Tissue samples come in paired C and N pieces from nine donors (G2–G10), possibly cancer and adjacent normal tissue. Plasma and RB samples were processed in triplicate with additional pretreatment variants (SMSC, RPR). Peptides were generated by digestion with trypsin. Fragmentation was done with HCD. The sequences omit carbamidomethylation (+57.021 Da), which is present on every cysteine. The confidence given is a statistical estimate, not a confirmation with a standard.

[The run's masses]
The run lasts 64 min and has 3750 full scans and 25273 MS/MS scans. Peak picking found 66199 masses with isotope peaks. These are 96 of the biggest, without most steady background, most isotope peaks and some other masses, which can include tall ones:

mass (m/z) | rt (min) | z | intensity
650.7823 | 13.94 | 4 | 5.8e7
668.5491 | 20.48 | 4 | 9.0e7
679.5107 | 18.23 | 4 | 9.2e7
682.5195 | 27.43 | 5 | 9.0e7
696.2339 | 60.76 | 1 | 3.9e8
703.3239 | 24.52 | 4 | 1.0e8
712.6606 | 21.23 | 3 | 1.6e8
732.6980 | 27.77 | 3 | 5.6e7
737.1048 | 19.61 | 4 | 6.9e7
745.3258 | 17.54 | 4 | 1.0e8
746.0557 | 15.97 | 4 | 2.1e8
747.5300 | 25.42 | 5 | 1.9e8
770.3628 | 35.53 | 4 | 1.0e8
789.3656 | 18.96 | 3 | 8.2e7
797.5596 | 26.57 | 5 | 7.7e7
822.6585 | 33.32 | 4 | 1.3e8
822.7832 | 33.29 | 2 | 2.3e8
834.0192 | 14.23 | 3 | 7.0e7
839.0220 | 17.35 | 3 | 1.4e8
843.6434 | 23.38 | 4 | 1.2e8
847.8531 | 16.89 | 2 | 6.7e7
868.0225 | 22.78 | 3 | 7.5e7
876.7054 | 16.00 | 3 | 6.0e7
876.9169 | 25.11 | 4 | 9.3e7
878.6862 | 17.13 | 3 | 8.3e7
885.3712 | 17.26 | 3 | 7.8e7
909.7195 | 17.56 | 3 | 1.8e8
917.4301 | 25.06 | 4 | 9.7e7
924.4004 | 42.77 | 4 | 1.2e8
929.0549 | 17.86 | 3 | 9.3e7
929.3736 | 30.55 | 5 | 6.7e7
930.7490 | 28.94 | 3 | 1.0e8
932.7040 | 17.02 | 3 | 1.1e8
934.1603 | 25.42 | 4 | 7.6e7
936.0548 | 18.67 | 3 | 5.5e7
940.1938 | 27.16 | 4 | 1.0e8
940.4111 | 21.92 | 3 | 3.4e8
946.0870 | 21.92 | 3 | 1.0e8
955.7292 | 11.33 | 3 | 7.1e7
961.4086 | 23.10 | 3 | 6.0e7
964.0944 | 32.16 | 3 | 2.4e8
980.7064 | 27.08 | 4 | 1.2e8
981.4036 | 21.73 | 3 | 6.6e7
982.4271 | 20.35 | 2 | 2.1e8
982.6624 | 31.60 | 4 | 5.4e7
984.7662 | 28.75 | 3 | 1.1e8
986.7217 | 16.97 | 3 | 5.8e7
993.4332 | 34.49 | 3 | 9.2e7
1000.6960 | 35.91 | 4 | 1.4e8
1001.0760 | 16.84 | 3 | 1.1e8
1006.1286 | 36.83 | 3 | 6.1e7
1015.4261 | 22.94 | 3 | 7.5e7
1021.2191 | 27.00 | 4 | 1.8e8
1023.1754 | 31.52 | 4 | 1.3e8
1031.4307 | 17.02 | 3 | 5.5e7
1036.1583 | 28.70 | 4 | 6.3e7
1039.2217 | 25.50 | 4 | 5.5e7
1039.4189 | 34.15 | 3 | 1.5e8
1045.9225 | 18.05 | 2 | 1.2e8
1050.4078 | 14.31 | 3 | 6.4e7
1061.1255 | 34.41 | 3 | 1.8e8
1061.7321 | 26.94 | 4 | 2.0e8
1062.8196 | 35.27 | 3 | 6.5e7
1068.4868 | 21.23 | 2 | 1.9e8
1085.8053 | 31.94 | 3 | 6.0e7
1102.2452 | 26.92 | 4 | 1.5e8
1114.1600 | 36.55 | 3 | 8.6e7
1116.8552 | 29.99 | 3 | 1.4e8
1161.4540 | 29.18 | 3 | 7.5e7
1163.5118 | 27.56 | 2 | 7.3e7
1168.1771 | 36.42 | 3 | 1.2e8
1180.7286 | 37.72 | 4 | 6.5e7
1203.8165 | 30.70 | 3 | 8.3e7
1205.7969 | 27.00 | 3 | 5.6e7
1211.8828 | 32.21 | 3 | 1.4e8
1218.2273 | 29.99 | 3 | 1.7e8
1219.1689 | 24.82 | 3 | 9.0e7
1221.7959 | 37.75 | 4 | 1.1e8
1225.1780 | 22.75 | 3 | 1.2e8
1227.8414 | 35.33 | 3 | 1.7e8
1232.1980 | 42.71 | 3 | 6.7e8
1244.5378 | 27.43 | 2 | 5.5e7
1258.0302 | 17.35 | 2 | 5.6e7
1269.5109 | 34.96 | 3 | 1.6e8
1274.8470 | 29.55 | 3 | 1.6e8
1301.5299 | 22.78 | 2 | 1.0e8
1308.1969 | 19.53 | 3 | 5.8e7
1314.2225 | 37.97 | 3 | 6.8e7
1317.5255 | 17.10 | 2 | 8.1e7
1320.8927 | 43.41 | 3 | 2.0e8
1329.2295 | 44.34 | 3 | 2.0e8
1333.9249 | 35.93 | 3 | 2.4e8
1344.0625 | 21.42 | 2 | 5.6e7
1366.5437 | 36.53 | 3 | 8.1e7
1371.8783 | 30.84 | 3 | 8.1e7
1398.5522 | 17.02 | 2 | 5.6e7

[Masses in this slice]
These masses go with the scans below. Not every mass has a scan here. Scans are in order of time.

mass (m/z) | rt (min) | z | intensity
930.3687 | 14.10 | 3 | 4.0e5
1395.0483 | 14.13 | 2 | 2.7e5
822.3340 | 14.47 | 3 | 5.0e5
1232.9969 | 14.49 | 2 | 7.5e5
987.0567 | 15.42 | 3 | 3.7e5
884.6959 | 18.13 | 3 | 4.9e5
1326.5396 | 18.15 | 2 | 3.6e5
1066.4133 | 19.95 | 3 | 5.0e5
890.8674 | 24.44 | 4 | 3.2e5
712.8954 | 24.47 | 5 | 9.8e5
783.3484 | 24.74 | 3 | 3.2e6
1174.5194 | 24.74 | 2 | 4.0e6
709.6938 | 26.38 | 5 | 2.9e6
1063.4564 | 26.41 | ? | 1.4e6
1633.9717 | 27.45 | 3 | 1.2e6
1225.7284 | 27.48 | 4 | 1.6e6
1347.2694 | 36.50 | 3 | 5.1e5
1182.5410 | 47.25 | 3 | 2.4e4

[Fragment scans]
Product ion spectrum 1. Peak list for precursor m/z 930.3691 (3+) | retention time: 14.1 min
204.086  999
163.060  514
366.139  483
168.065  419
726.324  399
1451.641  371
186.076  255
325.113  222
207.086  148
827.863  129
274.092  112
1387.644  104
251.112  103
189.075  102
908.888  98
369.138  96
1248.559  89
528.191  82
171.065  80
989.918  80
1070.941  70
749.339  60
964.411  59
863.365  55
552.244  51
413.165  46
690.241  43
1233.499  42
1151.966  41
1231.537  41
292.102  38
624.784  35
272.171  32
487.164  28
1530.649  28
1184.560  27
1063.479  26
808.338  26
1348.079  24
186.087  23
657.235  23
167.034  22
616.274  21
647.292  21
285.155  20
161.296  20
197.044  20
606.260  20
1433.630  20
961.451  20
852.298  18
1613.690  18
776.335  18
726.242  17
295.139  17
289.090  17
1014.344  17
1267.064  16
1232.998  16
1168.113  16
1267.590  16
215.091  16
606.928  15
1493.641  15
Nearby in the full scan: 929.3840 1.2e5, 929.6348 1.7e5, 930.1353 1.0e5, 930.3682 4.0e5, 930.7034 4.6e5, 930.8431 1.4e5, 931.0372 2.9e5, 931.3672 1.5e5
Sequence: ANVTSENNM[Oxidation]PR carrying about 1541 Da of N-glycan of unsettled composition, probability 90%
Fragment assignments: 168.07 is HexNAc-2H2O oxonium | 186.08 is HexNAc-H2O oxonium | 186.09 is b_2 | 204.09 is HexNAc oxonium | 272.17 is y_2 | 285.16 is b_3 | 366.14 is HexHexNAc oxonium | 528.19 is Hex2HexNAc oxonium | 552.24 is Y2+++ | 606.26 is Y3+++ | 624.78 is Y0++ | 647.29 is y_5 | 726.32 is Y1++ | 776.34 is y_6 | 827.86 is Y2++ | 863.37 is y_7 | 908.89 is Y3++ | 964.41 is y_8 | 989.92 is Y4++ | 1063.48 is y_9 | 1070.94 is Y5++ | 1248.56 is Y0 | 1451.64 is Y1

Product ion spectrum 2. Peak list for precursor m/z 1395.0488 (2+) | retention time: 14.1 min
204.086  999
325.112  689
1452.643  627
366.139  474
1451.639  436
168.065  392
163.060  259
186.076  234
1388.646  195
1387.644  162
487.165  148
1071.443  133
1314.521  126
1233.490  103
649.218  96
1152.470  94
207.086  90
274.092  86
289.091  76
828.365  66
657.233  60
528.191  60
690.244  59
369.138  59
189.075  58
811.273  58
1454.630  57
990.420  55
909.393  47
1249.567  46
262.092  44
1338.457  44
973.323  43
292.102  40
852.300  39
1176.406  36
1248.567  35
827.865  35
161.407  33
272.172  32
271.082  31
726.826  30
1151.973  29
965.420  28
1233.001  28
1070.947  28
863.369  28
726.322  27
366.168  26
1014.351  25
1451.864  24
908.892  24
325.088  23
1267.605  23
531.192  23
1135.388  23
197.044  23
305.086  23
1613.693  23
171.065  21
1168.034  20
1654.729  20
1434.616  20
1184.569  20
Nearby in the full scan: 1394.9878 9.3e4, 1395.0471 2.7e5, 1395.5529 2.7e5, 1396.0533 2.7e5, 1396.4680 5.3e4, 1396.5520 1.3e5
Sequence: ANVTSENNM[Oxidation]PR with an N-glycan of about 1541 Da, composition not settled, probability 90%
Fragment assignments: 168.07 is HexNAc-2H2O oxonium | 186.08 is HexNAc-H2O oxonium | 204.09 is HexNAc oxonium | 272.17 is y_2 | 366.14 is HexHexNAc oxonium | 528.19 is Hex2HexNAc oxonium | 726.32 is Y1++ | 726.83 is Y1++ iso1 | 827.87 is Y2++ | 828.37 is Y2++ iso1 | 863.37 is y_7 | 908.89 is Y3++ | 909.39 is Y3++ iso1 | 1070.95 is Y5++ | 1248.57 is Y0 | 1249.57 is Y0 iso1 | 1451.64 is Y1 | 1452.64 is Y1 iso1 | 1654.73 is Y2

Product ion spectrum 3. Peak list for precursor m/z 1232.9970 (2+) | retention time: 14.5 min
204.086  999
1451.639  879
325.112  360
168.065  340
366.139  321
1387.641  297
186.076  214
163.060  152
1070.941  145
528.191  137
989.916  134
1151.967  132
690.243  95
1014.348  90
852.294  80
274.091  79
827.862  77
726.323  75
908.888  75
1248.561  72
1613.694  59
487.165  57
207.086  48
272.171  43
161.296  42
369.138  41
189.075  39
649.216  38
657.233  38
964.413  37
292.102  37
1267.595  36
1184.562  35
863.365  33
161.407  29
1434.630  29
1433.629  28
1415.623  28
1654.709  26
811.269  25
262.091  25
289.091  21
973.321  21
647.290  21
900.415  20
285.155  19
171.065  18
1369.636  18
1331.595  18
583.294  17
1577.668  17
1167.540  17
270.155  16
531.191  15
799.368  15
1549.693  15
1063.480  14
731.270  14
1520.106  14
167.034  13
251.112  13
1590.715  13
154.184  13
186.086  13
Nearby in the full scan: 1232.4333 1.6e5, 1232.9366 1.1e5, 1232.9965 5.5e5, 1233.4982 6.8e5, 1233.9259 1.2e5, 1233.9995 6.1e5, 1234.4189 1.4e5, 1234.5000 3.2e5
Sequence: ANVTSENNM[Oxidation]PR carrying about 1216 Da of N-glycan of unsettled composition, probability 90%
Fragment assignments: 168.07 is HexNAc-2H2O oxonium | 186.08 is HexNAc-H2O oxonium | 186.09 is b_2 | 204.09 is HexNAc oxonium | 272.17 is y_2 | 285.16 is b_3 | 366.14 is HexHexNAc oxonium | 528.19 is Hex2HexNAc oxonium | 583.29 is y_5-CH4SO | 647.29 is y_5 | 726.32 is Y1++ | 799.37 is y_7-CH4SO | 827.86 is Y2++ | 863.37 is y_7 | 900.42 is y_8-CH4SO | 908.89 is Y3++ | 964.41 is y_8 | 989.92 is Y4++ | 1063.48 is y_9 | 1070.94 is Y5++ | 1248.56 is Y0 | 1451.64 is Y1 | 1654.71 is Y2

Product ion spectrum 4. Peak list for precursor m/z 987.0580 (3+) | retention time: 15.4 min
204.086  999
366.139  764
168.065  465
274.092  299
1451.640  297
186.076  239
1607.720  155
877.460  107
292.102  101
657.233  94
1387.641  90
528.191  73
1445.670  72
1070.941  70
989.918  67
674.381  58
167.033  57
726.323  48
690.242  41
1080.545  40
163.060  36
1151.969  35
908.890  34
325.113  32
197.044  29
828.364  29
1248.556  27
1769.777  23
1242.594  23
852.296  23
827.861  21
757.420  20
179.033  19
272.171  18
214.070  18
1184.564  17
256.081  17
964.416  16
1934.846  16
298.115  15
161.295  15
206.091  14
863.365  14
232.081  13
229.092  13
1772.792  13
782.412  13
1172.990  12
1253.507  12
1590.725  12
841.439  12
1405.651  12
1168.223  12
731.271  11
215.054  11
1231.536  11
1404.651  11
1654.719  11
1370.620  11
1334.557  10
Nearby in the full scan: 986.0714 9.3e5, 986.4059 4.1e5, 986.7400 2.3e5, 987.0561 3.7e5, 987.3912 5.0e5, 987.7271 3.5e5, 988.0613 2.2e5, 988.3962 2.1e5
Sequence: AN[Glycan:HexNAc3Hex5NeuAc1]VTSENNM[Oxidation]PR, probability 90%
Fragment assignments: 168.07 is HexNAc-2H2O oxonium | 186.08 is HexNAc-H2O oxonium | 204.09 is HexNAc oxonium | 229.09 is internal NN | 272.17 is y_2 | 274.09 is NeuAc-H2O oxonium | 292.10 is NeuAc oxonium | 366.14 is HexHexNAc oxonium | 528.19 is Hex2HexNAc oxonium | 657.23 is HexHexNAcNeuAc oxonium | 726.32 is Y1++ | 827.86 is Y2++ | 828.36 is Y2++ iso1 | 863.37 is y_7 | 908.89 is Y3++ | 964.42 is y_8 | 989.92 is Y4++ | 1070.94 is Y5++ | 1248.56 is Y0 | 1451.64 is Y1 | 1654.72 is Y2

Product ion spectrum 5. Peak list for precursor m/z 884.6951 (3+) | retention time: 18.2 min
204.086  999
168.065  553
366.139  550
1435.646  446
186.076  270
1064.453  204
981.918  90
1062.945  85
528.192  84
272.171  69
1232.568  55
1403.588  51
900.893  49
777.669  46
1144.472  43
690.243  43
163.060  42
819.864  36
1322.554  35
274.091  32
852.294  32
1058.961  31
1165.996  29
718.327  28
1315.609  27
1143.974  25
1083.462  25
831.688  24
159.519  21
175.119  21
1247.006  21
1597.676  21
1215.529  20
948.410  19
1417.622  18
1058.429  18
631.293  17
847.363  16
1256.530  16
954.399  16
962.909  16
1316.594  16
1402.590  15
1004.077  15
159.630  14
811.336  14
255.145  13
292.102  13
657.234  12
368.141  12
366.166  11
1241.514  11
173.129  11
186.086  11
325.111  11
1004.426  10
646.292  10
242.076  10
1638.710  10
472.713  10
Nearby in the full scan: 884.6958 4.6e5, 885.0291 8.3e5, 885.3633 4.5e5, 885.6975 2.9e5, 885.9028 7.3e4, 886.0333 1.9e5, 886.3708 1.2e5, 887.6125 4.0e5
Sequence: ANVTSENNMPR with an N-glycan of about 1420 Da, composition not settled, probability 90%
Fragment assignments: 168.07 is HexNAc-2H2O oxonium | 175.12 is y_1 | 186.08 is HexNAc-H2O oxonium | 186.09 is b_2 | 204.09 is HexNAc oxonium | 255.15 is y_2-NH3 | 272.17 is y_2 | 366.14 is HexHexNAc oxonium | 528.19 is Hex2HexNAc oxonium | 631.29 is y_5 | 718.33 is Y1++ | 819.86 is Y2++ | 847.36 is y_7 | 900.89 is Y3++ | 948.41 is y_8 | 981.92 is Y4++ | 1062.95 is Y5++ | 1232.57 is Y0 | 1435.65 is Y1 | 1638.71 is Y2

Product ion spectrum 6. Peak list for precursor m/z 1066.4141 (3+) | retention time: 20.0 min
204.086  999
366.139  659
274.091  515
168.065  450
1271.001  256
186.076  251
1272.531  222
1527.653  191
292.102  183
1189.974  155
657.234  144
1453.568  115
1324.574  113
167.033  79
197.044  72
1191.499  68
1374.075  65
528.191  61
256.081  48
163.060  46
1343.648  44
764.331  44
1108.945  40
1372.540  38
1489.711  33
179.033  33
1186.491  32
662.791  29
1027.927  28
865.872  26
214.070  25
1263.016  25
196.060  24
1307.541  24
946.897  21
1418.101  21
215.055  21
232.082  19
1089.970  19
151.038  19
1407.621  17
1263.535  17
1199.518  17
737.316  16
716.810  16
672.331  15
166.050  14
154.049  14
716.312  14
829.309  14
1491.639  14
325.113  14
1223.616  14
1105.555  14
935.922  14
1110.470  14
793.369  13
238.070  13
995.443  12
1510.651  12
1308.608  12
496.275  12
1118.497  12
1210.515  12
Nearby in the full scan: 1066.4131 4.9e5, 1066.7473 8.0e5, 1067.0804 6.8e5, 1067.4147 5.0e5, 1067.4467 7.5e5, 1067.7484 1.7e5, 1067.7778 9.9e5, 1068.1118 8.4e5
Sequence: N[Glycan:HexNAc3Hex6NeuAc1]GSAAMCHFTTK, probability 90%
Fragment assignments: 168.07 is HexNAc-2H2O oxonium | 186.08 is HexNAc-H2O oxonium | 204.09 is HexNAc oxonium | 274.09 is NeuAc-H2O oxonium | 292.10 is NeuAc oxonium | 366.14 is HexHexNAc oxonium | 496.28 is y_4 | 528.19 is Hex2HexNAc oxonium | 657.23 is HexHexNAcNeuAc oxonium | 662.79 is Y0++ | 764.33 is Y1++ | 793.37 is y_6 | 829.31 is b_8 | 865.87 is Y2++ | 946.90 is Y3++ | 995.44 is y_8 | 1027.93 is Y4++ | 1108.95 is Y5++ | 1210.52 is y_11 | 1324.57 is Y0 | 1527.65 is Y1

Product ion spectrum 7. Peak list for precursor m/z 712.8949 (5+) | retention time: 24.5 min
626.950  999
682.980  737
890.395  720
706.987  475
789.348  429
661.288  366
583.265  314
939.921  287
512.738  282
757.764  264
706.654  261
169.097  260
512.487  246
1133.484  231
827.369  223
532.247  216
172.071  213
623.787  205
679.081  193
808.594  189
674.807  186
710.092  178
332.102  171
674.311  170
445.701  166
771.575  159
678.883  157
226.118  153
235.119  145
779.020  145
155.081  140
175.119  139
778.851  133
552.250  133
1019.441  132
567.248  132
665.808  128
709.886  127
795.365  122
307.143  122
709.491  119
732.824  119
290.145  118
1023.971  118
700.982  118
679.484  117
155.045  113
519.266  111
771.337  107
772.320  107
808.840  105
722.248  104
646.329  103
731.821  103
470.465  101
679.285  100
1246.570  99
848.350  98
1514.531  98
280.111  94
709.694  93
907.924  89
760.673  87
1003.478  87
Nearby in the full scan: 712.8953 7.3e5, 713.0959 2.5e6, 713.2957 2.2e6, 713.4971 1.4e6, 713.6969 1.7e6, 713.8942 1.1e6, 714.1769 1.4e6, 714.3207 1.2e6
Sequence: GNCFCYGHASECAPAPGAPAHAEGM[Oxidation]VHGACICK, probability 90%
Fragment assignments: 155.05 is b_2-NH3 | 172.07 is b_2 | 226.12 is internal APG | 307.14 is y_2 | 332.10 is b_3 | 626.95 is y_18+++ | 682.98 is y_20+++ | 706.65 is y_21+++ | 706.99 is y_21+++ iso1 | 709.49 is p-NH3^5 | 709.69 is p-NH3^5 iso1 | 722.25 is b_12++ | 757.76 is b_13++ | 778.85 is y_14++ | 795.37 is y_15-CH4SO++ | 827.37 is y_15++ | 907.92 is y_18-CH4SO++ | 939.92 is y_18++ | 1023.97 is y_20++ | 1514.53 is b_13

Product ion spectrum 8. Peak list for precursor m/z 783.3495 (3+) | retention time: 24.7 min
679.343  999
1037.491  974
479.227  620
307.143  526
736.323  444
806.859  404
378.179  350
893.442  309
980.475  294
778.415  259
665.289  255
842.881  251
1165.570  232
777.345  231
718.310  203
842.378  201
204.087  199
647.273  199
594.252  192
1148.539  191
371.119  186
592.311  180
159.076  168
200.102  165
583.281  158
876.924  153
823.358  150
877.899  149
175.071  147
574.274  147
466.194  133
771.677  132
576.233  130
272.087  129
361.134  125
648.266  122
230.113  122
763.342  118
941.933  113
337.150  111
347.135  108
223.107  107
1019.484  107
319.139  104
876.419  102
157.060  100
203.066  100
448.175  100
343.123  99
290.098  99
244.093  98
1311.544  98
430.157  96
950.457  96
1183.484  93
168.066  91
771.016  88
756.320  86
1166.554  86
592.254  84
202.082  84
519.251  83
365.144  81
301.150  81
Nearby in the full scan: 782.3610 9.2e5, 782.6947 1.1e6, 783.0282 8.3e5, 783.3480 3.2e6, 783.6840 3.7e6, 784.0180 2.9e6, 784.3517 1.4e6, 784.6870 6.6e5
Sequence: GGSYTQAASSDSAQGSDVSLTACK, probability 99%
Fragment assignments: 157.06 is internal SS-H2O | 159.08 is internal AS | 175.07 is internal SS | 200.10 is internal QA | 202.08 is b_3 | 203.07 is internal SD | 230.11 is internal TQ | 272.09 is internal SSD-H2O | 290.10 is internal SSD | 301.15 is internal TQA | 307.14 is y_2 | 337.15 is a_4 | 347.14 is b_4-H2O | 361.13 is internal ASSD | 365.14 is b_4 | 378.18 is y_3 | 448.18 is b_5-H2O | 466.19 is b_5 | 479.23 is y_4 | 519.25 is y_10++ | 574.27 is y_11-H2O++ | 576.23 is b_6-H2O | 583.28 is y_11++ | 592.31 is y_5 | 594.25 is b_6 | 647.27 is b_7-H2O | 648.27 is b_7-NH3 | 665.29 is b_7 | 679.34 is y_6 | 718.31 is b_8-H2O | 736.32 is b_8 | 763.34 is y_15++ | 777.35 is p-H2O+++ | 778.42 is y_7 | 806.86 is y_16++ | 823.36 is b_9 | 842.38 is y_17++ | 842.88 is y_17++ iso1 | 876.42 is y_8-NH3 | 877.90 is y_18++ | 893.44 is y_8 | 941.93 is y_19++ | 980.48 is y_9 | 1019.48 is y_10-H2O | 1037.49 is y_10 | 1148.54 is y_11-NH3 | 1183.48 is b_13 | 1311.54 is b_14

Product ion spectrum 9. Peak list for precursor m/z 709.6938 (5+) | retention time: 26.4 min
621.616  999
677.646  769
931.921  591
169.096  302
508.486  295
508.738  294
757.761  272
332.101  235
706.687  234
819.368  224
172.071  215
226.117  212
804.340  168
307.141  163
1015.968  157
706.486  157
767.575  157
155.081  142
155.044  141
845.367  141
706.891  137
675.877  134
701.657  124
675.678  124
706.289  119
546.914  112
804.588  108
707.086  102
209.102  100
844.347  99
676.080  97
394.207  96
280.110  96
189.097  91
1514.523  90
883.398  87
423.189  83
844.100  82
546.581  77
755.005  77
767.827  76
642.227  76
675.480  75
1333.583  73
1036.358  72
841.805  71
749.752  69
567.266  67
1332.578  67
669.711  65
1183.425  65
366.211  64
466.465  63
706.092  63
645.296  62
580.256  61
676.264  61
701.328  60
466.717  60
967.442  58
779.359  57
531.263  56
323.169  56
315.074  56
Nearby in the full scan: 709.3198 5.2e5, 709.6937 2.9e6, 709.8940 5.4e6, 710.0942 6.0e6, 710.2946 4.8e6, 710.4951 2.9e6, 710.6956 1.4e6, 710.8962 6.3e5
Relative to scan 7, this peptide measures about 16.01 Da lighter. Recurring here: that scan's b_2, b_3, b_13, b_13++ and y_2. Shifted by that mass, divided by the ion's charge: scan 7's y_15++ to 819.37, y_18++ to 931.92, y_18+++ to 621.62, y_20++ to 1015.97, y_20+++ to 677.65.
Sequence: GNCFCYGHASECAPAPGAPAHAEGMVHGACICK, probability 90%
Fragment assignments: 155.04 is b_2-NH3 | 155.08 is internal PG | 169.10 is internal AP | 172.07 is b_2 | 209.10 is internal HA | 226.12 is internal APG | 307.14 is y_2 | 315.07 is b_3-NH3 | 323.17 is internal PAPG | 332.10 is b_3 | 394.21 is internal PAPGA | 423.19 is y_7++ | 531.26 is internal PGAPAH | 546.58 is y_15+++ | 546.91 is y_15+++ iso1 | 580.26 is y_4 | 621.62 is y_18+++ | 642.23 is b_11++ | 645.30 is y_19+++ | 675.48 is y_31^5 | 675.68 is y_31^5 iso1 | 675.88 is y_31^5 iso2 | 676.08 is y_31^5 iso3 | 677.65 is y_20+++ | 701.33 is y_21+++ | 701.66 is y_21+++ iso1 | 706.09 is p-H2O^5 | 706.29 is p-NH3^5 | 706.49 is p-NH3^5 iso1 | 706.69 is p-NH3^5 iso2 | 706.89 is p-NH3^5 iso3 | 757.76 is b_13++ | 819.37 is y_15++ | 841.81 is b_15++ | 845.37 is y_7 | 883.40 is y_17++ | 931.92 is y_18++ | 967.44 is y_19++ | 1015.97 is y_20++ | 1332.58 is y_12 | 1333.58 is y_12 iso1 | 1514.52 is b_13

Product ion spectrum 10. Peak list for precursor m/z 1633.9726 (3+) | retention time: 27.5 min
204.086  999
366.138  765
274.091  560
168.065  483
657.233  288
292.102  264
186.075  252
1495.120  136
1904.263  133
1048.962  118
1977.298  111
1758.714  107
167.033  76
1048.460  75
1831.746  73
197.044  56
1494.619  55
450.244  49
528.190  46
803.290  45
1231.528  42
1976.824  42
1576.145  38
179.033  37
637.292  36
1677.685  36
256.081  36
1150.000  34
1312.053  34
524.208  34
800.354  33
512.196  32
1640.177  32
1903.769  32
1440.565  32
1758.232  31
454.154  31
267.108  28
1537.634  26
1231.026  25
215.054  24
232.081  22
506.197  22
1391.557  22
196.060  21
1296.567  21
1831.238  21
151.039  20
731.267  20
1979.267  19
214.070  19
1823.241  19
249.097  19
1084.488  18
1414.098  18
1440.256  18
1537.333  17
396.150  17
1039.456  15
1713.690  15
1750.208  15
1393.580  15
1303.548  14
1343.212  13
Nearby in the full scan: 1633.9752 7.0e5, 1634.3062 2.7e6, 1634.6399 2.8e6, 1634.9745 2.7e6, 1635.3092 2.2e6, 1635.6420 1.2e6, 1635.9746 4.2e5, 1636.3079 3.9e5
Sequence: EHEGAIYPDN[Glycan:HexNAc5Hex6Fuc1NeuAc3]TTDFQR, probability 90%
Fragment assignments: 168.07 is HexNAc-2H2O oxonium | 186.08 is HexNAc-H2O oxonium | 204.09 is HexNAc oxonium | 249.10 is b_2-H2O | 267.11 is b_2 | 274.09 is NeuAc-H2O oxonium | 292.10 is NeuAc oxonium | 366.14 is HexHexNAc oxonium | 396.15 is b_3 | 450.24 is y_3 | 506.20 is b_5-H2O | 512.20 is HexHexNAcFuc oxonium | 524.21 is b_5 | 528.19 is Hex2HexNAc oxonium | 637.29 is b_6 | 657.23 is HexHexNAcNeuAc oxonium | 800.35 is b_7 | 1048.46 is Y1++ | 1048.96 is Y1++ iso1 | 1150.00 is Y2++ | 1231.03 is Y3++ | 1231.53 is Y3++ iso1 | 1312.05 is Y4++

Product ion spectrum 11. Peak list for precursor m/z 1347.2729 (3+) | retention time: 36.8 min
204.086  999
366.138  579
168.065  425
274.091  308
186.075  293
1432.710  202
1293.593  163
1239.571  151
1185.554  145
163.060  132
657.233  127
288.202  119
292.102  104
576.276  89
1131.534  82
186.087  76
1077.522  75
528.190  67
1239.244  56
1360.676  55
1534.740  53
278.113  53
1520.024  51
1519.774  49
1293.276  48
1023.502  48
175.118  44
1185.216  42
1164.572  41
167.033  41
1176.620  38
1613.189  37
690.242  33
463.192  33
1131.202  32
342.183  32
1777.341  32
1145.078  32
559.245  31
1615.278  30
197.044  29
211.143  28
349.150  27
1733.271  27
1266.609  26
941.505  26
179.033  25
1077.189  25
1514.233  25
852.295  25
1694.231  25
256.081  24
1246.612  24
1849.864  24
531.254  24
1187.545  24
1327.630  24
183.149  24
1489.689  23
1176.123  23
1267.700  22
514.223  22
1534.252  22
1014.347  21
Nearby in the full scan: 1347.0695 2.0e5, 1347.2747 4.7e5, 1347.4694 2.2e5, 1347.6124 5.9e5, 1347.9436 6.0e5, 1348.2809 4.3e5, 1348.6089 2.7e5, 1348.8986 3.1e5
Sequence: unassigned

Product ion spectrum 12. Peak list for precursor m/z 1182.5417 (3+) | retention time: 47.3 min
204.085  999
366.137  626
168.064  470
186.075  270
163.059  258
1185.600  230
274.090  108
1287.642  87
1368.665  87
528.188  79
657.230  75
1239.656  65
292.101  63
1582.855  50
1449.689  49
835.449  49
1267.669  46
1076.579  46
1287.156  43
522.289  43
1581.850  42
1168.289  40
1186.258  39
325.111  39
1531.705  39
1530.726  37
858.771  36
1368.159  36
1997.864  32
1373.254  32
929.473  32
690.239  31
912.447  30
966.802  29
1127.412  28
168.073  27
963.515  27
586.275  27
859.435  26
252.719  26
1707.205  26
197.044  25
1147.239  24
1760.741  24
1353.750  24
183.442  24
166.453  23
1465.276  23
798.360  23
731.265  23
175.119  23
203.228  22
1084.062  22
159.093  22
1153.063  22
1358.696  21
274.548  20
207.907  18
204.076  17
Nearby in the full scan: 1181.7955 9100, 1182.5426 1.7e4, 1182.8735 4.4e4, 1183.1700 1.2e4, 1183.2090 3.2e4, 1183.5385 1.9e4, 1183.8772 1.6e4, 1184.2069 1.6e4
Sequence: TGEANLTQIYLQEALDFIK plus an N-glycan near 1378 Da; its composition is open, probability 90%
Fragment assignments: 168.06 is HexNAc-2H2O oxonium | 186.08 is HexNAc-H2O oxonium | 204.09 is HexNAc oxonium | 366.14 is HexHexNAc oxonium | 522.29 is y_4 | 528.19 is Hex2HexNAc oxonium | 586.28 is b_6 | 798.36 is b_8-NH3 | 835.45 is y_7 | 912.45 is Y3+++ | 963.52 is y_8 | 1076.58 is y_9 | 1084.06 is Y0++ | 1185.60 is Y1++ | 1239.66 is y_10 | 1287.16 is Y2++ | 1368.16 is Y3++ | 1368.67 is Y3++ iso1 | 1581.85 is y_13 | 1582.86 is y_13 iso1

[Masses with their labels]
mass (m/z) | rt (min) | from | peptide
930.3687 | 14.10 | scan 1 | ANVTSENNM[Oxidation]PR carrying about 1541 Da of N-glycan of unsettled composition
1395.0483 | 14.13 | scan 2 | ANVTSENNM[Oxidation]PR, glycosylated (about 1541 Da of glycan, composition uncertain)
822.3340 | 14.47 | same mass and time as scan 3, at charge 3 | ANVTSENNM[Oxidation]PR, glycosylated (about 1216 Da of glycan, composition uncertain)
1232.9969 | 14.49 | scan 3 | ANVTSENNM[Oxidation]PR, glycosylated (about 1216 Da of glycan, composition uncertain)
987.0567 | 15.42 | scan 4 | AN[Glycan:HexNAc3Hex5NeuAc1]VTSENNM[Oxidation]PR
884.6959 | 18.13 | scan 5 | ANVTSENNMPR, glycosylated (about 1420 Da of glycan, composition uncertain)
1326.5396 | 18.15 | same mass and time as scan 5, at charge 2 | ANVTSENNMPR, glycosylated (about 1420 Da of glycan, composition uncertain)
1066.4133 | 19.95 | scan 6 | N[Glycan:HexNAc3Hex6NeuAc1]GSAAMCHFTTK
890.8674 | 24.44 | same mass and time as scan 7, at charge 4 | GNCFCYGHASECAPAPGAPAHAEGM[Oxidation]VHGACICK
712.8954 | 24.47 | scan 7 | GNCFCYGHASECAPAPGAPAHAEGM[Oxidation]VHGACICK
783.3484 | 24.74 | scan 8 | GGSYTQAASSDSAQGSDVSLTACK
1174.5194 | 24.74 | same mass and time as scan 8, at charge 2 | GGSYTQAASSDSAQGSDVSLTACK
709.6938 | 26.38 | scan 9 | GNCFCYGHASECAPAPGAPAHAEGMVHGACICK
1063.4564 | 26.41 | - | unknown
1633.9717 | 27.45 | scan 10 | EHEGAIYPDN[Glycan:HexNAc5Hex6Fuc1NeuAc3]TTDFQR
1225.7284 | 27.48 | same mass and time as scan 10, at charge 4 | EHEGAIYPDN[Glycan:HexNAc5Hex6Fuc1NeuAc3]TTDFQR
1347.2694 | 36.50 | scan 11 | unknown
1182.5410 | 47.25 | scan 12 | TGEANLTQIYLQEALDFIK plus an N-glycan near 1378 Da; its composition is open